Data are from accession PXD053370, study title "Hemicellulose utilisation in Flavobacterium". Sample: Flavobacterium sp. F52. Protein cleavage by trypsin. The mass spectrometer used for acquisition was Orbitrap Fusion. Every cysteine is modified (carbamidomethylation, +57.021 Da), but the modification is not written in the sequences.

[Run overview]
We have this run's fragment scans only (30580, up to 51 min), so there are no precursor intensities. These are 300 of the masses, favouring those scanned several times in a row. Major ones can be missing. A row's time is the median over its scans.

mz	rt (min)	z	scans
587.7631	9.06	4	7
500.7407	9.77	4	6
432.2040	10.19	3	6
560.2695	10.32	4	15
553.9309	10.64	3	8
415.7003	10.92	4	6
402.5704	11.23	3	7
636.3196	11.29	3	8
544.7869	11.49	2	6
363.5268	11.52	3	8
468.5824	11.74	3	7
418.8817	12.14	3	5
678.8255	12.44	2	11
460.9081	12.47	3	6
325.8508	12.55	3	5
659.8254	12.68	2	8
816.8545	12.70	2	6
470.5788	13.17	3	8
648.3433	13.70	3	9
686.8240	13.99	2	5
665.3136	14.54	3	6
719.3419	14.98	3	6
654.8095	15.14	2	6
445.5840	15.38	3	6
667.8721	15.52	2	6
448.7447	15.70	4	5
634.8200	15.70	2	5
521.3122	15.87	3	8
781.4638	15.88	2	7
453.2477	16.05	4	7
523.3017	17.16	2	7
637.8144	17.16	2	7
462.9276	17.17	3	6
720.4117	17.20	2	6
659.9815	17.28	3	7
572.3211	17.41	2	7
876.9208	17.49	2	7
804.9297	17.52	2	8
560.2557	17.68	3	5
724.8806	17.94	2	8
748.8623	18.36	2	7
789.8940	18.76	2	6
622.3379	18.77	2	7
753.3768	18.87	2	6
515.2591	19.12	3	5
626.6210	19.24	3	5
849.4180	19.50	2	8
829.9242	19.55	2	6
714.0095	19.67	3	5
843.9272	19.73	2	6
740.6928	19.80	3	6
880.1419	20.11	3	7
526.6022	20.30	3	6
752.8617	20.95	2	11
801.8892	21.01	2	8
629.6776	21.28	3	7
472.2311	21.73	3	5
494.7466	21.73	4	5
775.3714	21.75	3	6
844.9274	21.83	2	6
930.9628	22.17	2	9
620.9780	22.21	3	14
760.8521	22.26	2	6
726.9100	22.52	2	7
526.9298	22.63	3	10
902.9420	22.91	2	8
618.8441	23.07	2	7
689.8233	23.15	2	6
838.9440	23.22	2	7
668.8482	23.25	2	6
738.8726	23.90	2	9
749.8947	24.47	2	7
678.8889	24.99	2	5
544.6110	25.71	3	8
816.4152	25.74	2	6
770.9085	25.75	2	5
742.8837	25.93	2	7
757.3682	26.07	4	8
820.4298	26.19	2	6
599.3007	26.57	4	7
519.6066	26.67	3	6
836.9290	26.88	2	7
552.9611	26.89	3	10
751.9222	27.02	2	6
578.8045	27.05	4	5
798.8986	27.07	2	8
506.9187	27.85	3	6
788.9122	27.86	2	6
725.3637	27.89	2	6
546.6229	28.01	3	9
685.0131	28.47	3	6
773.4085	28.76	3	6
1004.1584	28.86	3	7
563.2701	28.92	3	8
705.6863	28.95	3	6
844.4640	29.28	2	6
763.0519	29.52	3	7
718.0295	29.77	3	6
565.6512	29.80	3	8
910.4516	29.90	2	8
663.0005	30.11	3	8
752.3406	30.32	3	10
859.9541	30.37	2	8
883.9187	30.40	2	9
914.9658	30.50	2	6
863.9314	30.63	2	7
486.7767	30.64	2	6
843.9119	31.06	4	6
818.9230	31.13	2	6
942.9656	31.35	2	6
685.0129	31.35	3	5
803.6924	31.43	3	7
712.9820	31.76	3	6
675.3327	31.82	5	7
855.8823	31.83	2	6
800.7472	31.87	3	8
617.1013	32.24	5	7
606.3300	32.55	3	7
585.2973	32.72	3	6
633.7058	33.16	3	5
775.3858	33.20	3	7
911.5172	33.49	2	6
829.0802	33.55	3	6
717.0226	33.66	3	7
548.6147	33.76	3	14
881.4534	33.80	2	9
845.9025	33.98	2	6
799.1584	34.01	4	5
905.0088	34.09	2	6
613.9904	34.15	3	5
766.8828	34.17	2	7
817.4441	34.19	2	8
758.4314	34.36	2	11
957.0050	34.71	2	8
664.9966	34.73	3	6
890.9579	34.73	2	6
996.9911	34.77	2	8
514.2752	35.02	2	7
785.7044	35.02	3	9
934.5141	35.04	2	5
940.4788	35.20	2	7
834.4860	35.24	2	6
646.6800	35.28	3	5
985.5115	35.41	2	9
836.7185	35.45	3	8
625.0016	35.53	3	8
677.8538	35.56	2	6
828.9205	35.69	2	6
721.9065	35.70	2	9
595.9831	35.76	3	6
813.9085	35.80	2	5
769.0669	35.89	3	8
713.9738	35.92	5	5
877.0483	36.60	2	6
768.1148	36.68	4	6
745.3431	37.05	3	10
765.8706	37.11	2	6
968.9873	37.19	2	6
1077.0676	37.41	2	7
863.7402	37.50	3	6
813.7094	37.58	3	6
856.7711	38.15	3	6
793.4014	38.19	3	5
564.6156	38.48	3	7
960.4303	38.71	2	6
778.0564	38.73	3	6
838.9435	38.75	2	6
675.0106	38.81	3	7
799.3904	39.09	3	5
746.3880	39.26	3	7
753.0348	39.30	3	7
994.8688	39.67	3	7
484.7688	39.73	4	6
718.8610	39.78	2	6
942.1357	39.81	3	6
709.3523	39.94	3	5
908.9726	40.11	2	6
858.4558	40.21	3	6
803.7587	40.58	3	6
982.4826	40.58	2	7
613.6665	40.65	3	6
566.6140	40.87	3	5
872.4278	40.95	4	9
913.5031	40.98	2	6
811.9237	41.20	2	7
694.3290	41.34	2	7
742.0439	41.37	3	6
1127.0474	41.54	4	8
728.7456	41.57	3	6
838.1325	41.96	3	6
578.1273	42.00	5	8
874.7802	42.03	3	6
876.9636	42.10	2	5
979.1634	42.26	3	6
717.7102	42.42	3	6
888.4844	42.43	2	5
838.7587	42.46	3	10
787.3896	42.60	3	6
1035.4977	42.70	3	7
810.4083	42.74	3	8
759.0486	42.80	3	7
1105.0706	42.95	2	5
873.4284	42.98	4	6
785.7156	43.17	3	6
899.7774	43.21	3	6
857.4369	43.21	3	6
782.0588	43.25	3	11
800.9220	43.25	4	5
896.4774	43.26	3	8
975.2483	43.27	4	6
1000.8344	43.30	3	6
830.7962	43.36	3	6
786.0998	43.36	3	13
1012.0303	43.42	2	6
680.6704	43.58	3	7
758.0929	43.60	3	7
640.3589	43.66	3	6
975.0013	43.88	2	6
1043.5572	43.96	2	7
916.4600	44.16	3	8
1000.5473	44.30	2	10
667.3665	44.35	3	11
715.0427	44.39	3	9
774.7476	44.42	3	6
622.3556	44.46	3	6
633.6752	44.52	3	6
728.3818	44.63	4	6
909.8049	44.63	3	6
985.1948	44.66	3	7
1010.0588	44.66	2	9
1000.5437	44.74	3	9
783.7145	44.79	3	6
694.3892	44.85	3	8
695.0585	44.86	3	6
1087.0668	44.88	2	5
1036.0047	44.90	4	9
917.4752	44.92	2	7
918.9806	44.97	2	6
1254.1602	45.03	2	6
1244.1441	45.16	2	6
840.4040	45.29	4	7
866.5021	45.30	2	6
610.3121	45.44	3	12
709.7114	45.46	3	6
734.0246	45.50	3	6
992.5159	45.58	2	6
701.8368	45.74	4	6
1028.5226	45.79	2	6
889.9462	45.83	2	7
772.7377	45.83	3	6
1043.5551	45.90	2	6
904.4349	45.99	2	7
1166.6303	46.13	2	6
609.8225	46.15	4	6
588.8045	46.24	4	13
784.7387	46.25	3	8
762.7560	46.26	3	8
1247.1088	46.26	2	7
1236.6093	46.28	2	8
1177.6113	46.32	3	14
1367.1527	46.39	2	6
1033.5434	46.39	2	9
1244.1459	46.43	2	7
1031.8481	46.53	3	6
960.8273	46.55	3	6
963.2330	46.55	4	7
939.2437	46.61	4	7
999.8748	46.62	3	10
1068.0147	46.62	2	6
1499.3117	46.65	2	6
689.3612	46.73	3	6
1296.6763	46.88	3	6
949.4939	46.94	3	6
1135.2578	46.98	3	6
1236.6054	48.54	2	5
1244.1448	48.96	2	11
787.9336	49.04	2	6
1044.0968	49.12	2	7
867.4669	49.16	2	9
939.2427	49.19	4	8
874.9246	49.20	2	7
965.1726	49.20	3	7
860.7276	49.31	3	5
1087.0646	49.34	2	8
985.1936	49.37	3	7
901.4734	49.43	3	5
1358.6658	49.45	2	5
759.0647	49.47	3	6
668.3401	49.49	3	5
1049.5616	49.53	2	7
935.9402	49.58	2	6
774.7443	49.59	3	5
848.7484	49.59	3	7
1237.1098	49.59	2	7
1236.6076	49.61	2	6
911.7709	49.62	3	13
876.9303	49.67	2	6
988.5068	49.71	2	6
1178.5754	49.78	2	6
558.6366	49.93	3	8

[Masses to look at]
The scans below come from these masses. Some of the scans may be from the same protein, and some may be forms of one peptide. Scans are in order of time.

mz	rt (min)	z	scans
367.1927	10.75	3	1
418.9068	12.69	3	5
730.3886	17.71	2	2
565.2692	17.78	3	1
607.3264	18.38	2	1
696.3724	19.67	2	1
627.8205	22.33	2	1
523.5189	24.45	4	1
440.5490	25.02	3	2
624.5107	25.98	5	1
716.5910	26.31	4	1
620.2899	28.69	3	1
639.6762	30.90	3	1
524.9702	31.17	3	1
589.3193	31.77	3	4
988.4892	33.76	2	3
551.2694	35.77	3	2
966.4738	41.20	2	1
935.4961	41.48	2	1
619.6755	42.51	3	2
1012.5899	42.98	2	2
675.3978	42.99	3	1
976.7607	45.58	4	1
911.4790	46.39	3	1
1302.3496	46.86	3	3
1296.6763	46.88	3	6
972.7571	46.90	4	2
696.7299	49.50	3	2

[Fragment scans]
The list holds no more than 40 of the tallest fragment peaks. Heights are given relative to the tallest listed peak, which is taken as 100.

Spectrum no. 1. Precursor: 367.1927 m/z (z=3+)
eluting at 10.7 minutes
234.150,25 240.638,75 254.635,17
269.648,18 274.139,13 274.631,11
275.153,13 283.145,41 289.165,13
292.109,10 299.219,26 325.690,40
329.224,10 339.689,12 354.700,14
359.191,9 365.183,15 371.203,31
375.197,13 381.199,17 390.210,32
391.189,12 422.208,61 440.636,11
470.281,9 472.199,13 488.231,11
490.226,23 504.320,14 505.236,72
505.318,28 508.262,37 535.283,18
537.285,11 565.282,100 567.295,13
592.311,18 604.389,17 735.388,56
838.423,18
Peptide call: VRDHGLGMSK
Probability correct: 99%
Next best: none
Labelled peaks:
234.150,25(?) 240.638,75(?) 254.635,17(b4++)
269.648,18(?) 274.139,13(b5-H2O++) 274.631,11(b5-NH3++)
275.153,13(?) 283.145,41(b5++) 289.165,13(?)
292.109,10(?) 299.219,26(?) 325.690,40(?)
329.224,10(?) 339.689,12(b6++) 354.700,14(?)
359.191,9(b7-H2O++) 365.183,15(y3) 371.203,31(b3)
375.197,13(?) 381.199,17(?) 390.210,32(?)
391.189,12(?) 422.208,61(y4) 440.636,11(?)
470.281,9(?) 472.199,13(?) 488.231,11(?)
490.226,23(?) 504.320,14(?) 505.236,72(?)
505.318,28(?) 508.262,37(b4) 535.283,18(?)
537.285,11(a5) 565.282,100(b5) 567.295,13(?)
592.311,18(y6) 604.389,17(?) 735.388,56(b7)
838.423,18(?)

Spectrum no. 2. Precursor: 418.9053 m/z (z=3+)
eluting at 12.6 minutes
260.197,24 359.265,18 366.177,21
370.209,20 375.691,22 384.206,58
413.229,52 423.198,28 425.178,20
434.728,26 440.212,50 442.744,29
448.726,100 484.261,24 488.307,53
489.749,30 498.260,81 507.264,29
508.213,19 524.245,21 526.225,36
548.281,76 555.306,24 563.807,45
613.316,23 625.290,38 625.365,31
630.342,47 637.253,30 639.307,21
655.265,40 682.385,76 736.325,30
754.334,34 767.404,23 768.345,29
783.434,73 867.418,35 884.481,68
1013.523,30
Peptide call: KLETTGHEVLK
Probability correct: 99%
Next best: none
Labelled peaks:
260.197,24(y2) 359.265,18(y3) 366.177,21(int. HEV)
370.209,20(?) 375.691,22(b7-NH3++) 384.206,58(b7++)
413.229,52(precursor-NH3+++) 423.198,28(int. GHEV) 425.178,20(int. TGHE)
434.728,26(?) 440.212,50(b8-NH3++) 442.744,29(y8++)
448.726,100(b8++) 484.261,24(?) 488.307,53(y4)
489.749,30(b9-NH3++) 498.260,81(b9++) 507.264,29(y9++)
508.213,19(?) 524.245,21(?) 526.225,36(?)
548.281,76(?) 555.306,24(b5-H2O) 563.807,45(y10++)
613.316,23(b6-NH3) 625.290,38(?) 625.365,31(y5)
630.342,47(b6) 637.253,30(?) 639.307,21(?)
655.265,40(?) 682.385,76(y6) 736.325,30(?)
754.334,34(?) 767.404,23(b7) 768.345,29(?)
783.434,73(y7) 867.418,35(?) 884.481,68(y8)
1013.523,30(y9)

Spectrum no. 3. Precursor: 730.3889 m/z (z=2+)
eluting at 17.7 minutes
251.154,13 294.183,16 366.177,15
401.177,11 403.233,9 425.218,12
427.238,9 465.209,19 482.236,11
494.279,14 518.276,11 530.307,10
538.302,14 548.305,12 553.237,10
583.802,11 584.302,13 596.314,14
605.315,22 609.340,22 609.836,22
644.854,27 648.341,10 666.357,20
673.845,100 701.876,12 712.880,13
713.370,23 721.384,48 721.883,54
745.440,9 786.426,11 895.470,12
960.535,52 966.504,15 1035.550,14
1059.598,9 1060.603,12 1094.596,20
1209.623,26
Peptide call: IHDKATQQLMFK
Probability correct: 99%
Next best: none
Protein: Aspartate--tRNA ligase (aspS, A0AAC9D0I2, Flavobacterium anhuiense)
Labelled peaks:
251.154,13(b2) 294.183,16(y2) 366.177,15(b3)
401.177,11(?) 403.233,9(?) 425.218,12(y3)
427.238,9(?) 465.209,19(?) 482.236,11(?)
494.279,14(b4) 518.276,11(b9++) 530.307,10(?)
538.302,14(y4) 548.305,12(?) 553.237,10(?)
583.802,11(b10++) 584.302,13(b10++ isotope) 596.314,14(y10-H2O++)
605.315,22(y10++) 609.340,22(?) 609.836,22(?)
644.854,27(?) 648.341,10(b6-H2O) 666.357,20(b6)
673.845,100(y11++) 701.876,12(?) 712.880,13(?)
713.370,23(?) 721.384,48(precursor-H2O++) 721.883,54(precursor-NH3++)
745.440,9(?) 786.426,11(?) 895.470,12(y7)
960.535,52(?) 966.504,15(y8) 1035.550,14(b9)
1059.598,9(?) 1060.603,12(?) 1094.596,20(y9)
1209.623,26(y10)

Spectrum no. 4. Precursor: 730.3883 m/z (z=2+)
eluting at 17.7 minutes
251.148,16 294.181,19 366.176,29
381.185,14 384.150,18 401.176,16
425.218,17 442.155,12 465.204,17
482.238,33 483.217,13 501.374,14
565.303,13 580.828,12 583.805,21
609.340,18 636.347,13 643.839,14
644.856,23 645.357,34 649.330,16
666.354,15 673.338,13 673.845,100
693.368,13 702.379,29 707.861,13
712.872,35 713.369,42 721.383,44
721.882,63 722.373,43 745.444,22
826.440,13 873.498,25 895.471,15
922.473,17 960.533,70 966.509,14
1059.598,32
The same precursor as scan 3 and at about the same time. Recurring here: scan 3's b3, b6, b10++, y2, y3, y7, y8 and y11++.
Peptide call: IHDKATQQLMFK
Probability correct: 99%
Next best: none
Protein: Aspartate--tRNA ligase (aspS, A0AAC9D0I2, Flavobacterium anhuiense)
Labelled peaks:
251.148,16(b2) 294.181,19(y2) 366.176,29(b3)
381.185,14(int. HDK) 384.150,18(?) 401.176,16(?)
425.218,17(y3) 442.155,12(?) 465.204,17(?)
482.238,33(?) 483.217,13(?) 501.374,14(?)
565.303,13(b5) 580.828,12(?) 583.805,21(b10++)
609.340,18(?) 636.347,13(?) 643.839,14(?)
644.856,23(?) 645.357,34(?) 649.330,16(b6-NH3)
666.354,15(b6) 673.338,13(?) 673.845,100(y11++)
693.368,13(?) 702.379,29(?) 707.861,13(?)
712.872,35(?) 713.369,42(?) 721.383,44(precursor-H2O++)
721.882,63(precursor-NH3++) 722.373,43(?) 745.444,22(?)
826.440,13(?) 873.498,25(?) 895.471,15(y7)
922.473,17(b8) 960.533,70(?) 966.509,14(y8)
1059.598,32(?)

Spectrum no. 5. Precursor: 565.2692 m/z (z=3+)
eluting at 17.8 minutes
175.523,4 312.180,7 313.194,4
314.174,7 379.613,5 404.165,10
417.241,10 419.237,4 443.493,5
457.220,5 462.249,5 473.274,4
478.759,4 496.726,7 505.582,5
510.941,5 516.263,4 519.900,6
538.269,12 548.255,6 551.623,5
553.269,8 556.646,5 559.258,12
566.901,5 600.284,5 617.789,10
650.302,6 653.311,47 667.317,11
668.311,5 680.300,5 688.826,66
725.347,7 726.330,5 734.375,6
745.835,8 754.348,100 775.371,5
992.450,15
Peptide call: SVMAAEISTHEPEHR
Probability correct: 99%
Next best: none
Protein: cAMP-activated global transcriptional regulator CRP (crp, A0AAC9GH74, Flavobacterium anhuiense)
Labelled peaks:
175.523,4(?) 312.180,7(y2) 313.194,4(?)
314.174,7(?) 379.613,5(?) 404.165,10(?)
417.241,10(?) 419.237,4(?) 443.493,5(?)
457.220,5(?) 462.249,5(?) 473.274,4(?)
478.759,4(?) 496.726,7(y8++) 505.582,5(?)
510.941,5(?) 516.263,4(?) 519.900,6(?)
538.269,12(y4) 548.255,6(?) 551.623,5(?)
553.269,8(y9++) 556.646,5(?) 559.258,12(precursor-H2O+++)
566.901,5(?) 600.284,5(?) 617.789,10(y10++)
650.302,6(?) 653.311,47(y11++) 667.317,11(y5)
668.311,5(?) 680.300,5(?) 688.826,66(y12++)
725.347,7(?) 726.330,5(?) 734.375,6(?)
745.835,8(y13-NH3++) 754.348,100(y13++) 775.371,5(?)
992.450,15(y8)

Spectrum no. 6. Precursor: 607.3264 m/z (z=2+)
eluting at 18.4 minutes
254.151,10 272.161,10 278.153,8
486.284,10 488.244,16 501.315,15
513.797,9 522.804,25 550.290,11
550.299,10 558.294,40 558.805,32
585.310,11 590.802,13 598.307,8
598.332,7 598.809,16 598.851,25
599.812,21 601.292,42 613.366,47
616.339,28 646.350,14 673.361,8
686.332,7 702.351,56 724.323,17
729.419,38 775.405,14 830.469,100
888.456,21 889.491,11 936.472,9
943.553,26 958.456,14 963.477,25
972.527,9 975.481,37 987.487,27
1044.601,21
Peptide call: TERVDPEVLR
Probability correct: 60%
Next best: none
Protein: Peptidase M16 inactive domain protein (BB050_01075, A0AAC9GH84, Flavobacterium anhuiense), if the peptide is right
Labelled peaks:
254.151,10(?) 272.161,10(?) 278.153,8(?)
486.284,10(?) 488.244,16(?) 501.315,15(?)
513.797,9(?) 522.804,25(?) 550.290,11(?)
550.299,10(?) 558.294,40(?) 558.805,32(?)
585.310,11(?) 590.802,13(?) 598.307,8(?)
598.332,7(precursor-H2O++) 598.809,16(precursor-NH3++) 598.851,25(?)
599.812,21(?) 601.292,42(b5) 613.366,47(y5)
616.339,28(?) 646.350,14(?) 673.361,8(?)
686.332,7(?) 702.351,56(?) 724.323,17(?)
729.419,38(?) 775.405,14(?) 830.469,100(?)
888.456,21(?) 889.491,11(?) 936.472,9(?)
943.553,26(?) 958.456,14(?) 963.477,25(?)
972.527,9(?) 975.481,37(?) 987.487,27(?)
1044.601,21(?)
Probably co-isolated: VATITIDRPTK [z=2] - b3 272.161, y4 501.315, y5 616.339, y7 830.469, y8 943.553, y9 1044.601

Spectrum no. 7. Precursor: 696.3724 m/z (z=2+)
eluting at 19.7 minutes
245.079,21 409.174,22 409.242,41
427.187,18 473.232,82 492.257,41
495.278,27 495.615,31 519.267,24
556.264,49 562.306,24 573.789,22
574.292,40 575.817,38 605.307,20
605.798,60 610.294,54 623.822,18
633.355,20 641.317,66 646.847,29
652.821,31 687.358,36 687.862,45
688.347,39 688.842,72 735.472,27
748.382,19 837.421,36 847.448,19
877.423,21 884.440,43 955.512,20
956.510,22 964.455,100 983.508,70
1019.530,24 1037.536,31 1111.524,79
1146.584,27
Peptide call: RPQVGASGMVYVK
Probability correct: 90%
Next best: none
Protein: Aspartate--tRNA ligase (aspS, A0AAC9D0I2, Flavobacterium anhuiense)
Labelled peaks:
245.079,21(?) 409.174,22(?) 409.242,41(y3)
427.187,18(?) 473.232,82(?) 492.257,41(b10++)
495.278,27(?) 495.615,31(?) 519.267,24(?)
556.264,49(?) 562.306,24(?) 573.789,22(b11++)
574.292,40(?) 575.817,38(?) 605.307,20(?)
605.798,60(?) 610.294,54(?) 623.822,18(?)
633.355,20(?) 641.317,66(?) 646.847,29(?)
652.821,31(?) 687.358,36(?) 687.862,45(precursor-NH3++)
688.347,39(?) 688.842,72(?) 735.472,27(?)
748.382,19(?) 837.421,36(y8-NH3) 847.448,19(?)
877.423,21(?) 884.440,43(b9) 955.512,20(a10)
956.510,22(a10 isotope) 964.455,100(?) 983.508,70(b10)
1019.530,24(?) 1037.536,31(?) 1111.524,79(?)
1146.584,27(?)

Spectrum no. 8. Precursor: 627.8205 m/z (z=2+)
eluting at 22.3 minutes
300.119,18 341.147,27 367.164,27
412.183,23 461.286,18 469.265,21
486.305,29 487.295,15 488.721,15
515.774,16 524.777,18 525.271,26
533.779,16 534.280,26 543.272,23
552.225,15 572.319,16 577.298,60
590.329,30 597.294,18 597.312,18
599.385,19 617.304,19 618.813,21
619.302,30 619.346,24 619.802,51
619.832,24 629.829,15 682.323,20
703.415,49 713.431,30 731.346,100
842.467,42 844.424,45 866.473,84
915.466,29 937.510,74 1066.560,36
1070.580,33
Peptide call: TSEAYLEWKK
Probability correct: 99%
Next best: none
Protein: Antibiotic biosynthesis monooxygenase (BB050_04317, A0AAC9GK70, Flavobacterium anhuiense)
Labelled peaks:
300.119,18(b3-H2O) 341.147,27(?) 367.164,27(?)
412.183,23(?) 461.286,18(y3) 469.265,21(y7++)
486.305,29(?) 487.295,15(?) 488.721,15(?)
515.774,16(?) 524.777,18(y8-H2O++) 525.271,26(y8-NH3++)
533.779,16(y8++) 534.280,26(?) 543.272,23(?)
552.225,15(b5) 572.319,16(y4-H2O) 577.298,60(y9++)
590.329,30(y4) 597.294,18(?) 597.312,18(?)
599.385,19(?) 617.304,19(?) 618.813,21(precursor-H2O++)
619.302,30(precursor-NH3++) 619.346,24(?) 619.802,51(?)
619.832,24(?) 629.829,15(?) 682.323,20(?)
703.415,49(y5) 713.431,30(?) 731.346,100(?)
842.467,42(?) 844.424,45(?) 866.473,84(y6)
915.466,29(?) 937.510,74(y7) 1066.560,36(y8)
1070.580,33(?)
Probably co-isolated: GKDLENLPITR [z=2] - y4 486.305, b5 543.272, y5 599.385, y6 713.431, y7 842.467, y9 1070.580

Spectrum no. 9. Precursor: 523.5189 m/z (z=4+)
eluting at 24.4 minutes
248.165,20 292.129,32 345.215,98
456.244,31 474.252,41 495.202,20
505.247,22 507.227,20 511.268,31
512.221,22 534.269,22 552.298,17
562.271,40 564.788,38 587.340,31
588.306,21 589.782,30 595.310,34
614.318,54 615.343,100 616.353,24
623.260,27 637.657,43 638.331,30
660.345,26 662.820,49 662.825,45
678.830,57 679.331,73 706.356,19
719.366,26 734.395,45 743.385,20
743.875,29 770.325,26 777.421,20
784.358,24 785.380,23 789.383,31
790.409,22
Peptide call: YQTTLKPMHEQFIEPTK
Probability correct: 99%
Next best: none
Protein: Uridine kinase (EJB19_08280, A0AA94JP27, Flavobacterium columnare)
Labelled peaks:
248.165,20(y2) 292.129,32(b2) 345.215,98(y3)
456.244,31(y4-H2O) 474.252,41(y4) 495.202,20(int. PMHE)
505.247,22(?) 507.227,20(?) 511.268,31(?)
512.221,22(?) 534.269,22(?) 552.298,17(?)
562.271,40(?) 564.788,38(y9++) 587.340,31(y5)
588.306,21(?) 589.782,30(?) 595.310,34(?)
614.318,54(?) 615.343,100(?) 616.353,24(?)
623.260,27(int. PMHEQ) 637.657,43(?) 638.331,30(?)
660.345,26(?) 662.820,49(?) 662.825,45(?)
678.830,57(y11++) 679.331,73(b11++) 706.356,19(?)
719.366,26(?) 734.395,45(y6) 743.385,20(?)
743.875,29(b12-H2O++) 770.325,26(int. PMHEQF) 777.421,20(?)
784.358,24(?) 785.380,23(?) 789.383,31(?)
790.409,22(y13-H2O++)

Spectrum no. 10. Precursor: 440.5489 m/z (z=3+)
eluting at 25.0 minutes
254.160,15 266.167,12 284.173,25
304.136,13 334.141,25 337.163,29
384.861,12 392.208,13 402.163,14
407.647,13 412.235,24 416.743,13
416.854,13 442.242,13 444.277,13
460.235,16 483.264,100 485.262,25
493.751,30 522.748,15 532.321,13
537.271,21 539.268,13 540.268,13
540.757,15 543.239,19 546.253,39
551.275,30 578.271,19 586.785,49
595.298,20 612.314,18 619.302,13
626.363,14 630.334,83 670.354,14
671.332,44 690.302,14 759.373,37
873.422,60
Peptide call: FGELNEFAQHK
Probability correct: 99%
Next best: none
Protein: Aspartate--tRNA ligase (aspS, A0AAC9D0I2, Flavobacterium anhuiense)
Labelled peaks:
254.160,15(?) 266.167,12(?) 284.173,25(y2)
304.136,13(?) 334.141,25(b3) 337.163,29(int. AQH)
384.861,12(?) 392.208,13(?) 402.163,14(?)
407.647,13(?) 412.235,24(y3) 416.743,13(?)
416.854,13(?) 442.242,13(?) 444.277,13(?)
460.235,16(?) 483.264,100(y4) 485.262,25(?)
493.751,30(y8++) 522.748,15(?) 532.321,13(?)
537.271,21(?) 539.268,13(?) 540.268,13(?)
540.757,15(?) 543.239,19(?) 546.253,39(?)
551.275,30(?) 578.271,19(b10-H2O++) 586.785,49(y10++)
595.298,20(?) 612.314,18(?) 619.302,13(?)
626.363,14(?) 630.334,83(y5) 670.354,14(?)
671.332,44(?) 690.302,14(b6) 759.373,37(y6)
873.422,60(y7)

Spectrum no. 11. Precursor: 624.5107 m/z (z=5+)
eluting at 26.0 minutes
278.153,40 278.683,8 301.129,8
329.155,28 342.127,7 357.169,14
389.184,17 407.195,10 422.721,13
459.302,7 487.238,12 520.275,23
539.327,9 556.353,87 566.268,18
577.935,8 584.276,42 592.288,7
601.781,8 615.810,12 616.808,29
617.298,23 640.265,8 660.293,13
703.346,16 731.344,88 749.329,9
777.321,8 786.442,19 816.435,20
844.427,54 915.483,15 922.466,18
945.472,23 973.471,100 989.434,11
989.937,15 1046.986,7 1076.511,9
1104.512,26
Peptide call: YHAMHHPFTSPKPEDMALLETEPGKVR
Probability correct: 90%
Next best: none
Protein: Aspartate--tRNA ligase (aspS, A0AAC9D0I2, Flavobacterium anhuiense)
Labelled peaks:
278.153,40(?) 278.683,8(y5++) 301.129,8(b2)
329.155,28(?) 342.127,7(int. PED) 357.169,14(?)
389.184,17(?) 407.195,10(?) 422.721,13(?)
459.302,7(y4) 487.238,12(?) 520.275,23(?)
539.327,9(y5-NH3) 556.353,87(y5) 566.268,18(?)
577.935,8(?) 584.276,42(?) 592.288,7(?)
601.781,8(?) 615.810,12(?) 616.808,29(?)
617.298,23(?) 640.265,8(b5) 660.293,13(?)
703.346,16(?) 731.344,88(?) 749.329,9(a6)
777.321,8(b6) 786.442,19(y7) 816.435,20(?)
844.427,54(?) 915.483,15(y8) 922.466,18(?)
945.472,23(?) 973.471,100(?) 989.434,11(b17++)
989.937,15(b17++ isotope) 1046.986,7(?) 1076.511,9(?)
1104.512,26(?)

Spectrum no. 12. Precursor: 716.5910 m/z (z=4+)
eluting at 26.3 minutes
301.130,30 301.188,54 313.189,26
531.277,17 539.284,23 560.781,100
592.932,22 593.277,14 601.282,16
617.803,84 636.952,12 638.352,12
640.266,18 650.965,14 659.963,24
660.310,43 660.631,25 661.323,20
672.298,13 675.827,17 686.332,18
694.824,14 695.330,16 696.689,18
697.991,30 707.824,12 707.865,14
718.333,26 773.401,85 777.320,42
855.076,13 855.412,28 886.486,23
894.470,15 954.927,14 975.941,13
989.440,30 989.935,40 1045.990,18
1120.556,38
Against scan 11, the neutral mass is about 255.18 Da lighter. Shared peaks include that scan's b2, b5, b6 and b17++. Shifted by that mass: scan 11's y8 to 660.310 (y6 here).
Peptide call: YHAMHHPFTSPKPEDMALLETEPGK
Probability correct: 90%
Next best: none
Protein: Aspartate--tRNA ligase (aspS, A0AAC9D0I2, Flavobacterium anhuiense)
Labelled peaks:
301.130,30(b2) 301.188,54(y3) 313.189,26(?)
531.277,17(y5) 539.284,23(?) 560.781,100(?)
592.932,22(?) 593.277,14(?) 601.282,16(?)
617.803,84(?) 636.952,12(?) 638.352,12(?)
640.266,18(b5) 650.965,14(?) 659.963,24(b17+++)
660.310,43(y6) 660.631,25(?) 661.323,20(?)
672.298,13(?) 675.827,17(y24++++) 686.332,18(?)
694.824,14(?) 695.330,16(?) 696.689,18(?)
697.991,30(?) 707.824,12(?) 707.865,14(?)
718.333,26(?) 773.401,85(y7) 777.320,42(b6)
855.076,13(?) 855.412,28(?) 886.486,23(y8)
894.470,15(?) 954.927,14(?) 975.941,13(?)
989.440,30(b17++) 989.935,40(b17++ isotope) 1045.990,18(b18++)
1120.556,38(?)
Probably co-isolated: VVNPEQQVSASFK [z=2] - b3 313.189, b5 539.284, y6 638.352, b8 894.470, y10 1120.556

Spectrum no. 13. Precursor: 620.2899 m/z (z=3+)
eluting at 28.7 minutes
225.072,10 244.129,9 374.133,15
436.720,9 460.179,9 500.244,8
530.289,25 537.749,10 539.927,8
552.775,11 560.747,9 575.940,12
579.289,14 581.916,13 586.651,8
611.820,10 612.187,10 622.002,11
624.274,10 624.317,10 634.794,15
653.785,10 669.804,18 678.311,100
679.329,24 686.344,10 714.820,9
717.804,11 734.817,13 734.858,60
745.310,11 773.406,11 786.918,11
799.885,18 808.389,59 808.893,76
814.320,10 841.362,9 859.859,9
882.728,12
Peptide call: DQFISSFESHYENKK
Probability correct: 90%
Next best: none
Labelled peaks:
225.072,10(?) 244.129,9(?) 374.133,15(b3-NH3)
436.720,9(?) 460.179,9(?) 500.244,8(?)
530.289,25(?) 537.749,10(?) 539.927,8(?)
552.775,11(?) 560.747,9(?) 575.940,12(?)
579.289,14(?) 581.916,13(?) 586.651,8(?)
611.820,10(?) 612.187,10(?) 622.002,11(?)
624.274,10(?) 624.317,10(?) 634.794,15(y10++)
653.785,10(?) 669.804,18(y11-NH3++) 678.311,100(b6)
679.329,24(?) 686.344,10(?) 714.820,9(?)
717.804,11(?) 734.817,13(?) 734.858,60(y12++)
745.310,11(?) 773.406,11(?) 786.918,11(?)
799.885,18(y13-NH3++) 808.389,59(y13++) 808.893,76(y13++ isotope)
814.320,10(?) 841.362,9(?) 859.859,9(?)
882.728,12(?)

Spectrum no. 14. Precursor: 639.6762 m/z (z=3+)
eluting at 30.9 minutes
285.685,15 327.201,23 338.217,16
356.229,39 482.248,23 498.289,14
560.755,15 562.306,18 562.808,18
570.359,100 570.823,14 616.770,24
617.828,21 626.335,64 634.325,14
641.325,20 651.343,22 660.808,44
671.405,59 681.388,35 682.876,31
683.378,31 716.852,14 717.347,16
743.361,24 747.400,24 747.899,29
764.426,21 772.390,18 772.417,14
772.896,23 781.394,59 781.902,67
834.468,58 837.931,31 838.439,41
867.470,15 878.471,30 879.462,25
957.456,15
Peptide call: NKLPLDWSEYTPTKPK
Probability correct: 90%
Next best: none
Labelled peaks:
285.685,15(y5++) 327.201,23(y6-H2O++) 338.217,16(b3-H2O)
356.229,39(b3) 482.248,23(?) 498.289,14(?)
560.755,15(?) 562.306,18(?) 562.808,18(?)
570.359,100(y5) 570.823,14(?) 616.770,24(?)
617.828,21(?) 626.335,64(?) 634.325,14(?)
641.325,20(?) 651.343,22(?) 660.808,44(?)
671.405,59(y6) 681.388,35(b6) 682.876,31(?)
683.378,31(?) 716.852,14(?) 717.347,16(?)
743.361,24(?) 747.400,24(?) 747.899,29(?)
764.426,21(?) 772.390,18(y13-H2O++) 772.417,14(?)
772.896,23(y13-H2O++ isotope) 781.394,59(y13++) 781.902,67(y13++ isotope)
834.468,58(y7) 837.931,31(y14++) 838.439,41(y14++ isotope)
867.470,15(b7) 878.471,30(?) 879.462,25(?)
957.456,15(?)

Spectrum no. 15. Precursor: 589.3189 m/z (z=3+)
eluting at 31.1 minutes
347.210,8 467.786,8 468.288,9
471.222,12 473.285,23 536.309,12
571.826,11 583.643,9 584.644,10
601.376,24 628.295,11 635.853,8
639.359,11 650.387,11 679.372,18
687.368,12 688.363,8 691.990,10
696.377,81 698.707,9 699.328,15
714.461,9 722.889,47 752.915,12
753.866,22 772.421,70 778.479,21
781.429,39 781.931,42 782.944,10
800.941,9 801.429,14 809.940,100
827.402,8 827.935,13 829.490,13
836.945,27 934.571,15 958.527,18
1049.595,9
Peptide call: FGGINEVDGVKFDLKK
Probability correct: 99%
Next best: none
Labelled peaks:
347.210,8(?) 467.786,8(y8++) 468.288,9(?)
471.222,12(?) 473.285,23(?) 536.309,12(?)
571.826,11(?) 583.643,9(precursor-NH3+++) 584.644,10(?)
601.376,24(?) 628.295,11(?) 635.853,8(?)
639.359,11(y11++) 650.387,11(y5) 679.372,18(?)
687.368,12(y12-H2O++) 688.363,8(?) 691.990,10(?)
696.377,81(y12++) 698.707,9(?) 699.328,15(?)
714.461,9(?) 722.889,47(?) 752.915,12(y13++)
753.866,22(?) 772.421,70(y14-H2O++) 778.479,21(y6)
781.429,39(y14++) 781.931,42(y14++ isotope) 782.944,10(?)
800.941,9(y15-H2O++) 801.429,14(?) 809.940,100(y15++)
827.402,8(?) 827.935,13(?) 829.490,13(?)
836.945,27(?) 934.571,15(y8) 958.527,18(?)
1049.595,9(y9)

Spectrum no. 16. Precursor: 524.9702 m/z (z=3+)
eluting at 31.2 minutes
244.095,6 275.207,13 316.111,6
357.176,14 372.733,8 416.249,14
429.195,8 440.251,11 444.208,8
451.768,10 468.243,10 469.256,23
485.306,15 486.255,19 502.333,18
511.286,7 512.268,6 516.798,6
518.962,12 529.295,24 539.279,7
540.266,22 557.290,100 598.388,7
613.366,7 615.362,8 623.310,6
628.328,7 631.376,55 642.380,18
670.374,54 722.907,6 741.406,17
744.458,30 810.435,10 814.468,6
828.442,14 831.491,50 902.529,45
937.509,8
Peptide call: not identified
Some peaks fit a peptide that may have been co-isolated: KIEDAIASLENIKK [z=3] - y2 275.207, b4 486.255, y4 502.333, b5 557.290, y5 631.376, b6 670.374, y6 744.458, b8 828.442, y7 831.491, y8 902.529

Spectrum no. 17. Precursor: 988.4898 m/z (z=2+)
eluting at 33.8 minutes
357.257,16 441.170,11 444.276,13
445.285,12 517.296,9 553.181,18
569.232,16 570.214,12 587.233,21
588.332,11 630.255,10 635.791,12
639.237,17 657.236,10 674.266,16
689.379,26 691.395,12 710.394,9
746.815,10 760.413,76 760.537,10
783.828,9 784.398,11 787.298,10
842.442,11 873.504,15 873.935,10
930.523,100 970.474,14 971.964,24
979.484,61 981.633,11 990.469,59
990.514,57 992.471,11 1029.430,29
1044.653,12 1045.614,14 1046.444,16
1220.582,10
Peptide call: QTNNESCVLGLATGSSPIK
Probability correct: 99%
Next best: none
Labelled peaks:
357.257,16(?) 441.170,11(b4-NH3) 444.276,13(y4)
445.285,12(?) 517.296,9(?) 553.181,18(?)
569.232,16(b5-H2O) 570.214,12(b5-NH3) 587.233,21(b5)
588.332,11(y6) 630.255,10(?) 635.791,12(?)
639.237,17(?) 657.236,10(b6-NH3) 674.266,16(b6)
689.379,26(y7) 691.395,12(?) 710.394,9(?)
746.815,10(?) 760.413,76(y8) 760.537,10(?)
783.828,9(?) 784.398,11(?) 787.298,10(?)
842.442,11(?) 873.504,15(y9) 873.935,10(y17++)
930.523,100(y10) 970.474,14(?) 971.964,24(?)
979.484,61(precursor-H2O++) 981.633,11(?) 990.469,59(?)
990.514,57(?) 992.471,11(?) 1029.430,29(b9-NH3)
1044.653,12(?) 1045.614,14(?) 1046.444,16(b9)
1220.582,10(?)

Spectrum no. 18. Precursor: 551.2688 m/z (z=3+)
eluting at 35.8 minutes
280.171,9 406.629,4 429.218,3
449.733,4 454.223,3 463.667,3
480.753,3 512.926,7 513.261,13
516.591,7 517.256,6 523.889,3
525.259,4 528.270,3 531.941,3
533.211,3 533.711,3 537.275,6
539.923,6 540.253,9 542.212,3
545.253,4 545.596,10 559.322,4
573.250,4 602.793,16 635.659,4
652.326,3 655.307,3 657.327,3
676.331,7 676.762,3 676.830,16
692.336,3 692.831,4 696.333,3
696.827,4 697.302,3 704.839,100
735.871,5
Peptide call: DKGFMNWVDLRDR
Probability correct: 90%
Next best: none
Protein: Aspartate--tRNA ligase (aspS, A0AAC9D0I2, Flavobacterium anhuiense)
Labelled peaks:
280.171,9(y4++) 406.629,4(?) 429.218,3(y3-NH3)
449.733,4(?) 454.223,3(?) 463.667,3(?)
480.753,3(?) 512.926,7(y12+++) 513.261,13(y12+++ isotope)
516.591,7(?) 517.256,6(?) 523.889,3(?)
525.259,4(?) 528.270,3(y8-H2O++) 531.941,3(?)
533.211,3(?) 533.711,3(?) 537.275,6(y8++)
539.923,6(?) 540.253,9(?) 542.212,3(?)
545.253,4(?) 545.596,10(precursor-NH3+++) 559.322,4(y4)
573.250,4(?) 602.793,16(y9++) 635.659,4(?)
652.326,3(?) 655.307,3(?) 657.327,3(y5-NH3)
676.331,7(y10++) 676.762,3(?) 676.830,16(?)
692.336,3(?) 692.831,4(?) 696.333,3(y11-NH3++)
696.827,4(?) 697.302,3(?) 704.839,100(y11++)
735.871,5(?)

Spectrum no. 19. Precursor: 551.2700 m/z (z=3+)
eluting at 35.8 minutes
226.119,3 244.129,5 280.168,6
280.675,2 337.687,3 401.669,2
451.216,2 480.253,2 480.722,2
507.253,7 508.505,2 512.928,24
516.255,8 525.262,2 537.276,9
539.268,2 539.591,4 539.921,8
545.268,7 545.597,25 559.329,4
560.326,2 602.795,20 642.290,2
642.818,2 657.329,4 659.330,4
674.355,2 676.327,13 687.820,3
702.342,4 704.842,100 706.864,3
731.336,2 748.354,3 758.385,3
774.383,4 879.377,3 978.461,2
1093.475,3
The same precursor as scan 18 and at about the same time. Recurring here: scan 18's y4, y4++, y8++, y9++, y10++, y11++ and y12+++.
Peptide call: DKGFMNWVDLRDR
Probability correct: 99%
Next best: none
Protein: Aspartate--tRNA ligase (aspS, A0AAC9D0I2, Flavobacterium anhuiense)
Labelled peaks:
226.119,3(b2-H2O) 244.129,5(b2) 280.168,6(y4++)
280.675,2(?) 337.687,3(y5++) 401.669,2(?)
451.216,2(?) 480.253,2(y7++) 480.722,2(b8-H2O++)
507.253,7(?) 508.505,2(?) 512.928,24(y12+++)
516.255,8(?) 525.262,2(?) 537.276,9(y8++)
539.268,2(?) 539.591,4(?) 539.921,8(?)
545.268,7(precursor-H2O+++) 545.597,25(precursor-NH3+++) 559.329,4(y4)
560.326,2(?) 602.795,20(y9++) 642.290,2(?)
642.818,2(?) 657.329,4(y5-NH3) 659.330,4(?)
674.355,2(y5) 676.327,13(y10++) 687.820,3(?)
702.342,4(?) 704.842,100(y11++) 706.864,3(?)
731.336,2(?) 748.354,3(?) 758.385,3(?)
774.383,4(?) 879.377,3(b7) 978.461,2(b8)
1093.475,3(b9)

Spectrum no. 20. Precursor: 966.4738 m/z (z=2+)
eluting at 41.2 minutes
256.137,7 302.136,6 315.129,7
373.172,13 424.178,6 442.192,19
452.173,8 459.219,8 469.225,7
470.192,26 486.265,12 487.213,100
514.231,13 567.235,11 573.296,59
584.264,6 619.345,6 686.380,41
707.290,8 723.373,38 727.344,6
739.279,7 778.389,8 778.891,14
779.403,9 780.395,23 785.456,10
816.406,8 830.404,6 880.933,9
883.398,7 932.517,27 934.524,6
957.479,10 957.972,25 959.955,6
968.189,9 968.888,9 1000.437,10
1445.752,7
Peptide call: ATEANPGDMIFVLSGPANK
Probability correct: 99%
Next best: none
Protein: Aspartate--tRNA ligase (aspS, A0AAC9D0I2, Flavobacterium anhuiense)
Labelled peaks:
256.137,7(?) 302.136,6(b3) 315.129,7(int. EAN)
373.172,13(b4) 424.178,6(?) 442.192,19(?)
452.173,8(?) 459.219,8(a5) 469.225,7(?)
470.192,26(?) 486.265,12(y5) 487.213,100(b5)
514.231,13(int. PGDMI) 567.235,11(b6-NH3) 573.296,59(y6)
584.264,6(b6) 619.345,6(?) 686.380,41(y7)
707.290,8(?) 723.373,38(y14++) 727.344,6(?)
739.279,7(?) 778.389,8(?) 778.891,14(?)
779.403,9(?) 780.395,23(y15++) 785.456,10(y8)
816.406,8(?) 830.404,6(?) 880.933,9(?)
883.398,7(?) 932.517,27(y9) 934.524,6(?)
957.479,10(precursor-H2O++) 957.972,25(precursor-NH3++) 959.955,6(?)
968.189,9(?) 968.888,9(?) 1000.437,10(b10)
1445.752,7(y14)

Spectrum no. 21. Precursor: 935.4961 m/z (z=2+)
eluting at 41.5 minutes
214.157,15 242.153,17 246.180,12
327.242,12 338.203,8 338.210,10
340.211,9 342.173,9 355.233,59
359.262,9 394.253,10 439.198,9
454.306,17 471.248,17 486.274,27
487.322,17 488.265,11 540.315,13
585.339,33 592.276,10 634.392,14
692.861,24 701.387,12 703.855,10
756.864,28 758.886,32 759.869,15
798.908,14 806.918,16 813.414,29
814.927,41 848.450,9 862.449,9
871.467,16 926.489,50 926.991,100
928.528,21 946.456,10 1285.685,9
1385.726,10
Peptide call: QLLMVGGMDKYFQIVK
Probability correct: 99%
Next best: none
Protein: Aspartate--tRNA ligase (aspS, A0AAC9D0I2, Flavobacterium anhuiense)
Labelled peaks:
214.157,15(a2) 242.153,17(b2) 246.180,12(y2)
327.242,12(a3) 338.203,8(?) 338.210,10(b3-NH3)
340.211,9(?) 342.173,9(?) 355.233,59(b3)
359.262,9(y3) 394.253,10(?) 439.198,9(int. YFQ)
454.306,17(?) 471.248,17(?) 486.274,27(b4)
487.322,17(y4) 488.265,11(?) 540.315,13(?)
585.339,33(b5) 592.276,10(?) 634.392,14(y5)
692.861,24(y12++) 701.387,12(?) 703.855,10(?)
756.864,28(?) 758.886,32(?) 759.869,15(?)
798.908,14(?) 806.918,16(?) 813.414,29(b8-NH3)
814.927,41(y14++) 848.450,9(?) 862.449,9(b15++)
871.467,16(y15++) 926.489,50(precursor-H2O++) 926.991,100(precursor-NH3++)
928.528,21(?) 946.456,10(?) 1285.685,9(?)
1385.726,10(?)

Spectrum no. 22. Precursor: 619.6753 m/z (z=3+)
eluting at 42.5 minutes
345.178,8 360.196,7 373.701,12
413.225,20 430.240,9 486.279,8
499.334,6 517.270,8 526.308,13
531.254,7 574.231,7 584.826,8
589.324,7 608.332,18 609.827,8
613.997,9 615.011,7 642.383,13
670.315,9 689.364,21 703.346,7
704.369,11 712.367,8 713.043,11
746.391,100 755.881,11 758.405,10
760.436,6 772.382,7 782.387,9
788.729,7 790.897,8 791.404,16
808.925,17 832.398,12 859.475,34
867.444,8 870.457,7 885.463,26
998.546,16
Peptide call: KLTEGIDQLLGYLTHR
Probability correct: 90%
Next best: none
Labelled peaks:
345.178,8(?) 360.196,7(?) 373.701,12(y6++)
413.225,20(y3) 430.240,9(y7++) 486.279,8(?)
499.334,6(?) 517.270,8(?) 526.308,13(y4)
531.254,7(?) 574.231,7(?) 584.826,8(b11++)
589.324,7(?) 608.332,18(y10++) 609.827,8(?)
613.997,9(precursor-NH3+++) 615.011,7(?) 642.383,13(b6)
670.315,9(?) 689.364,21(y5) 703.346,7(?)
704.369,11(?) 712.367,8(?) 713.043,11(?)
746.391,100(y6) 755.881,11(?) 758.405,10(?)
760.436,6(?) 772.382,7(?) 782.387,9(?)
788.729,7(?) 790.897,8(?) 791.404,16(?)
808.925,17(?) 832.398,12(?) 859.475,34(y7)
867.444,8(b8-H2O) 870.457,7(?) 885.463,26(b8)
998.546,16(b9)

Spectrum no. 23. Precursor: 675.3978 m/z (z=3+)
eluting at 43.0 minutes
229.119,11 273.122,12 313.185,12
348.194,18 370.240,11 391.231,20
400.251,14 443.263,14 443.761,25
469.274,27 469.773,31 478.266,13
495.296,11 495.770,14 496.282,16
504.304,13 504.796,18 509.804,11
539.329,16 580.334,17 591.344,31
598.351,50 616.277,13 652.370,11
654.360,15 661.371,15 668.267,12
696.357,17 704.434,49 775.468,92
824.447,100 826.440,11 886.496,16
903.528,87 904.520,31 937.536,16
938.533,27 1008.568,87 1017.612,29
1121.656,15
Peptide call: KLASPTPEIAIQALSIFPK
Probability correct: 99%
Next best: none
Labelled peaks:
229.119,11(?) 273.122,12(?) 313.185,12(int. AIQ)
348.194,18(?) 370.240,11(?) 391.231,20(y3)
400.251,14(b4) 443.263,14(y8-H2O++) 443.761,25(y8-NH3++)
469.274,27(b9++) 469.773,31(b9++ isotope) 478.266,13(?)
495.296,11(?) 495.770,14(?) 496.282,16(b10-NH3++)
504.304,13(?) 504.796,18(b10++) 509.804,11(?)
539.329,16(?) 580.334,17(b6-H2O) 591.344,31(y5)
598.351,50(b6) 616.277,13(?) 652.370,11(b13-NH3++)
654.360,15(?) 661.371,15(?) 668.267,12(?)
696.357,17(?) 704.434,49(y6) 775.468,92(y7)
824.447,100(b8) 826.440,11(?) 886.496,16(y8-NH3)
903.528,87(y8) 904.520,31(?) 937.536,16(b9)
938.533,27(?) 1008.568,87(b10) 1017.612,29(?)
1121.656,15(b11)

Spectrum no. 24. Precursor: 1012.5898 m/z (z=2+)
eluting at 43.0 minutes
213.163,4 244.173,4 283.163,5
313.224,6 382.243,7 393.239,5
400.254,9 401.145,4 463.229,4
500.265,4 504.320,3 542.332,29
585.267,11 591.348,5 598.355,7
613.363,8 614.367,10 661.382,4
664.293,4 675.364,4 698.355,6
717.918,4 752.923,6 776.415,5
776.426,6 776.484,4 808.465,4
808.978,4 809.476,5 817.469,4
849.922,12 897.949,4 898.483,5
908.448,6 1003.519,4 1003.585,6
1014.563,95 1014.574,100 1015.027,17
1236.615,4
Same neutral mass as scan 23, in a different charge state and at about the same time. The peaks in common include scan 23's b4, b6 and y5.
Peptide call: KLASPTPEIAIQALSIFPK
Probability correct: 90%
Next best: none
Labelled peaks:
213.163,4(?) 244.173,4(?) 283.163,5(?)
313.224,6(b3) 382.243,7(b4-H2O) 393.239,5(?)
400.254,9(b4) 401.145,4(?) 463.229,4(?)
500.265,4(?) 504.320,3(y4) 542.332,29(?)
585.267,11(?) 591.348,5(y5) 598.355,7(b6)
613.363,8(?) 614.367,10(?) 661.382,4(?)
664.293,4(?) 675.364,4(?) 698.355,6(?)
717.918,4(?) 752.923,6(?) 776.415,5(?)
776.426,6(?) 776.484,4(?) 808.465,4(b16-H2O++)
808.978,4(?) 809.476,5(?) 817.469,4(b16++)
849.922,12(?) 897.949,4(?) 898.483,5(?)
908.448,6(?) 1003.519,4(?) 1003.585,6(precursor-H2O++)
1014.563,95(?) 1014.574,100(?) 1015.027,17(?)
1236.615,4(?)

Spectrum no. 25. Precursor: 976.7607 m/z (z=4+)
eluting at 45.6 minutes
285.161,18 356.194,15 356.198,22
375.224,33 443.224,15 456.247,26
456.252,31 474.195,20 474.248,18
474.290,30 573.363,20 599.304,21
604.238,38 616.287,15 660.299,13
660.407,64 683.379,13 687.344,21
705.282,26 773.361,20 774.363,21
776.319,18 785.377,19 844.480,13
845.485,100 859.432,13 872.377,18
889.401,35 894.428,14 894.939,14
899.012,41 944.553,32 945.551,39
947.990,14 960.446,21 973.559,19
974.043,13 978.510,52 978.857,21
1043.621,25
Peptide call: NENM[Oxidation]VTALADGVSNLQISSFPGTVTLNAVVGQPFGVLK
Probability correct: 90%
Next best: none
Labelled peaks:
285.161,18(?) 356.194,15(int. NLQ) 356.198,22(?)
375.224,33(?) 443.224,15(int. SNLQ) 456.247,26(int. PGTVT)
456.252,31(?) 474.195,20(?) 474.248,18(?)
474.290,30(?) 573.363,20(?) 599.304,21(?)
604.238,38(b5) 616.287,15(?) 660.299,13(?)
660.407,64(y6) 683.379,13(?) 687.344,21(?)
705.282,26(b6) 773.361,20(?) 774.363,21(?)
776.319,18(b7) 785.377,19(?) 844.480,13(?)
845.485,100(y8) 859.432,13(?) 872.377,18(b8-NH3)
889.401,35(b8) 894.428,14(?) 894.939,14(?)
899.012,41(y18++) 944.553,32(y9) 945.551,39(?)
947.990,14(?) 960.446,21(b9) 973.559,19(?)
974.043,13(?) 978.510,52(?) 978.857,21(?)
1043.621,25(y10)

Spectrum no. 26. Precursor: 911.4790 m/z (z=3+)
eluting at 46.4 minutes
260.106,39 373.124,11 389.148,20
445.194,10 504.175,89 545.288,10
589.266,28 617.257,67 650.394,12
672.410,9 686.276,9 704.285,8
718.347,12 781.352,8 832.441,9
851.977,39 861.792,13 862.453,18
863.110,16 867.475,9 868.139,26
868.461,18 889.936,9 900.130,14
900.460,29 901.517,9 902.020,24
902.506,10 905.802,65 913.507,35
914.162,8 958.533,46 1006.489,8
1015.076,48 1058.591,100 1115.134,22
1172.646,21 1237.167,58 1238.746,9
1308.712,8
Peptide call: MQEDISLNVANAFLQILSNKENLK
Probability correct: 90%
Next best: none
Labelled peaks:
260.106,39(b2) 373.124,11(?) 389.148,20(b3)
445.194,10(int. EDIS) 504.175,89(b4) 545.288,10(?)
589.266,28(a5) 617.257,67(b5) 650.394,12(?)
672.410,9(?) 686.276,9(b6-H2O) 704.285,8(b6)
718.347,12(?) 781.352,8(?) 832.441,9(?)
851.977,39(y15++) 861.792,13(?) 862.453,18(?)
863.110,16(?) 867.475,9(?) 868.139,26(?)
868.461,18(?) 889.936,9(?) 900.130,14(?)
900.460,29(?) 901.517,9(y16++) 902.020,24(?)
902.506,10(?) 905.802,65(precursor-NH3+++) 913.507,35(?)
914.162,8(?) 958.533,46(y17++) 1006.489,8(?)
1015.076,48(y18++) 1058.591,100(y19++) 1115.134,22(y20++)
1172.646,21(y21++) 1237.167,58(y22++) 1238.746,9(?)
1308.712,8(?)

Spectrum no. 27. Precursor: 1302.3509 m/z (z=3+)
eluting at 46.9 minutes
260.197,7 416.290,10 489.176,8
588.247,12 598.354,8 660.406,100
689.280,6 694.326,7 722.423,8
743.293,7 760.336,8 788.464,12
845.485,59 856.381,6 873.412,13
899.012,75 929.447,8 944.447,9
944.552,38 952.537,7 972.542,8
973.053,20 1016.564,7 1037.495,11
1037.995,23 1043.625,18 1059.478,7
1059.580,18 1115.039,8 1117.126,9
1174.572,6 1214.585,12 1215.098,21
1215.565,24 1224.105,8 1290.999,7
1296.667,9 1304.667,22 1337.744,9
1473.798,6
Peptide call: NENMVTALADGVSNLQISSFP[Oxidation]GTVTLNAVVGQPFGVLK at M+1
Probability correct: 90%
Next best: none
Labelled peaks:
260.197,7(y2) 416.290,10(y4) 489.176,8(b4)
588.247,12(b5) 598.354,8(?) 660.406,100(y6)
689.280,6(?) 694.326,7(?) 722.423,8(?)
743.293,7(b7-NH3) 760.336,8(b7) 788.464,12(y7)
845.485,59(y8) 856.381,6(b8-NH3) 873.412,13(b8)
899.012,75(?) 929.447,8(?) 944.447,9(b9)
944.552,38(y9) 952.537,7(?) 972.542,8(?)
973.053,20(?) 1016.564,7(?) 1037.495,11(?)
1037.995,23(?) 1043.625,18(y10) 1059.478,7(b10)
1059.580,18(?) 1115.039,8(?) 1117.126,9(?)
1174.572,6(?) 1214.585,12(?) 1215.098,21(?)
1215.565,24(b12) 1224.105,8(?) 1290.999,7(?)
1296.667,9(?) 1304.667,22(?) 1337.744,9(?)
1473.798,6(?)

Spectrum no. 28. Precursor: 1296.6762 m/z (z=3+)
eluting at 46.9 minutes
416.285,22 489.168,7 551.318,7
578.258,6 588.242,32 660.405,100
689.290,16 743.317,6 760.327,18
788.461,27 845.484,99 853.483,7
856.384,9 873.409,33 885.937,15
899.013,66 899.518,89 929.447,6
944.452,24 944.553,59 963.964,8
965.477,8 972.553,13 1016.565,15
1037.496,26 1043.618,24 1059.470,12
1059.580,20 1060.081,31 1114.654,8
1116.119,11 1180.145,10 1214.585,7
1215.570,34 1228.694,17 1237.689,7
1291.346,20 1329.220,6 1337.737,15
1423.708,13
Against scan 25, this peptide measures about 16.01 Da lighter. The peaks in common include scan 25's y6, y8, y9, y10 and y18++. Shifted by that mass: that scan's b5 to 588.242, b6 to 689.290, b7 to 760.327, b8 to 873.409, b9 to 944.452.
Peptide call: NENMVTALADGVSNLQISSFPGTVTLNAVVGQPFGVLK
Probability correct: 99%
Next best: none
Labelled peaks:
416.285,22(y4) 489.168,7(b4) 551.318,7(?)
578.258,6(?) 588.242,32(b5) 660.405,100(y6)
689.290,16(b6) 743.317,6(?) 760.327,18(b7)
788.461,27(y7) 845.484,99(y8) 853.483,7(?)
856.384,9(b8-NH3) 873.409,33(b8) 885.937,15(?)
899.013,66(y18++) 899.518,89(y18++ isotope) 929.447,6(?)
944.452,24(b9) 944.553,59(y9) 963.964,8(?)
965.477,8(?) 972.553,13(y19++) 1016.565,15(?)
1037.496,26(?) 1043.618,24(y10) 1059.470,12(b10)
1059.580,20(y21++) 1060.081,31(y21++ isotope) 1114.654,8(y11)
1116.119,11(y22++) 1180.145,10(y23++) 1214.585,7(?)
1215.570,34(b12) 1228.694,17(y12) 1237.689,7(?)
1291.346,20(?) 1329.220,6(?) 1337.737,15(?)
1423.708,13(?)

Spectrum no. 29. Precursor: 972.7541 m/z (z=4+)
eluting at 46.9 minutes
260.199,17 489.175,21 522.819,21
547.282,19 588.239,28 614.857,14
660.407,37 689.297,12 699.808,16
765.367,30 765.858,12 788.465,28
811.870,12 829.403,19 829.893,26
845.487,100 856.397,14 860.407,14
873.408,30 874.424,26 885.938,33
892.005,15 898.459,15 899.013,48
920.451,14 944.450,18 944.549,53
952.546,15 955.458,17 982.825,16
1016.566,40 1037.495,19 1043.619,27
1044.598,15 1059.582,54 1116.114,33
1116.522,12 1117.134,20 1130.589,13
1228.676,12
Same neutral mass as scan 28, in a different charge state and at about the same time. The peaks in common include that scan's y6, y7, y8, y9, y10, y18++, y21++ and y22++.
Peptide call: NENMVTALADGVSNLQISSFPGTVTLNAVVGQPFGVLK
Probability correct: 90%
Next best: none
Labelled peaks:
260.199,17(y2) 489.175,21(b4) 522.819,21(?)
547.282,19(?) 588.239,28(b5) 614.857,14(y12++)
660.407,37(y6) 689.297,12(b6) 699.808,16(?)
765.367,30(?) 765.858,12(?) 788.465,28(y7)
811.870,12(?) 829.403,19(?) 829.893,26(?)
845.487,100(y8) 856.397,14(b8-NH3) 860.407,14(?)
873.408,30(b8) 874.424,26(?) 885.938,33(?)
892.005,15(?) 898.459,15(?) 899.013,48(y18++)
920.451,14(?) 944.450,18(b9) 944.549,53(y9)
952.546,15(?) 955.458,17(?) 982.825,16(?)
1016.566,40(?) 1037.495,19(?) 1043.619,27(y10)
1044.598,15(?) 1059.582,54(y21++) 1116.114,33(y22++)
1116.522,12(?) 1117.134,20(?) 1130.589,13(?)
1228.676,12(?)

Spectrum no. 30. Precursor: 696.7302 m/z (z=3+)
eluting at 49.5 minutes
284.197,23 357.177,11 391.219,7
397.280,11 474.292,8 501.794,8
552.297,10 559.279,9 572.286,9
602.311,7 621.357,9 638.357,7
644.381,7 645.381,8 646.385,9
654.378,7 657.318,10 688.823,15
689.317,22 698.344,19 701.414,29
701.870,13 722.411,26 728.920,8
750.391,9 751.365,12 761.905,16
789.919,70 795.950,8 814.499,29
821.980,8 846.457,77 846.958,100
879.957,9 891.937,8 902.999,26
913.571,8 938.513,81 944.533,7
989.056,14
Peptide call: LVAILGGQETIRDFIAFPK
Probability correct: 90%
Next best: none
Protein: Aspartate--tRNA ligase (aspS, A0AAC9D0I2, Flavobacterium anhuiense)
Labelled peaks:
284.197,23(b3) 357.177,11(?) 391.219,7(?)
397.280,11(b4) 474.292,8(?) 501.794,8(?)
552.297,10(?) 559.279,9(?) 572.286,9(?)
602.311,7(?) 621.357,9(?) 638.357,7(?)
644.381,7(?) 645.381,8(?) 646.385,9(?)
654.378,7(?) 657.318,10(?) 688.823,15(?)
689.317,22(?) 698.344,19(?) 701.414,29(?)
701.870,13(?) 722.411,26(y6) 728.920,8(?)
750.391,9(?) 751.365,12(?) 761.905,16(?)
789.919,70(y14++) 795.950,8(?) 814.499,29(?)
821.980,8(?) 846.457,77(y15++) 846.958,100(y15++ isotope)
879.957,9(?) 891.937,8(?) 902.999,26(y16++)
913.571,8(?) 938.513,81(y17++) 944.533,7(?)
989.056,14(?)

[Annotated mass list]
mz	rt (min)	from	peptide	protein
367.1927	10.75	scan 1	VRDHGLGMSK	-
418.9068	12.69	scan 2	KLETTGHEVLK	-
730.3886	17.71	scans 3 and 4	IHDKATQQLMFK	aspS
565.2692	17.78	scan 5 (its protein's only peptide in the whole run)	SVMAAEISTHEPEHR	crp (rests on one peptide)
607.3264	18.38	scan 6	TERVDPEVLR (uncertain)	Peptidase M16 inactive domain protein (A0AAC9GH84), if the peptide is right
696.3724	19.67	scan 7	RPQVGASGMVYVK	aspS
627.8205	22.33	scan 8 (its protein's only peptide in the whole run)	TSEAYLEWKK	Antibiotic biosynthesis monooxygenase (A0AAC9GK70) (rests on one peptide)
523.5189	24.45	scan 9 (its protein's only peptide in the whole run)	YQTTLKPMHEQFIEPTK	Uridine kinase (A0AA94JP27) (rests on one peptide)
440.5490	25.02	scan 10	FGELNEFAQHK	aspS
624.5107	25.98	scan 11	YHAMHHPFTSPKPEDMALLETEPGKVR	aspS
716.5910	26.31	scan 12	YHAMHHPFTSPKPEDMALLETEPGK	aspS
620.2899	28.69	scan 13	DQFISSFESHYENKK	-
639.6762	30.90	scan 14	NKLPLDWSEYTPTKPK	-
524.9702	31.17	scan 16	unknown	-
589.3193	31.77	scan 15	FGGINEVDGVKFDLKK	-
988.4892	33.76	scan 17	QTNNESCVLGLATGSSPIK	-
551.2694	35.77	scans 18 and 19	DKGFMNWVDLRDR	aspS
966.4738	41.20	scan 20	ATEANPGDMIFVLSGPANK	aspS
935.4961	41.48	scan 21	QLLMVGGMDKYFQIVK	aspS
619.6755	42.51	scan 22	KLTEGIDQLLGYLTHR	-
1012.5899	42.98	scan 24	KLASPTPEIAIQALSIFPK	-
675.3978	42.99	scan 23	KLASPTPEIAIQALSIFPK	-
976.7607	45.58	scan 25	NENM[Oxidation]VTALADGVSNLQISSFPGTVTLNAVVGQPFGVLK	-
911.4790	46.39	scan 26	MQEDISLNVANAFLQILSNKENLK	-
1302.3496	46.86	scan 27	NENMVTALADGVSNLQISSFP[Oxidation]GTVTLNAVVGQPFGVLK at M+1	-
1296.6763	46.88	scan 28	NENMVTALADGVSNLQISSFPGTVTLNAVVGQPFGVLK	-
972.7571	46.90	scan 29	NENMVTALADGVSNLQISSFPGTVTLNAVVGQPFGVLK	-
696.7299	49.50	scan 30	LVAILGGQETIRDFIAFPK	aspS

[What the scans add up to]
- Scans 3, 4, 7, 10, 11, 12, 18, 19, 20, 21 and 30: 9 peptides of Aspartate--tRNA ligase (aspS, A0AAC9D0I2, Flavobacterium anhuiense). These scans cover residues 30-42, 202-217, 295-305, 341-353, 379-397, 441-467, 487-498 and 535-553 of its 583 residues.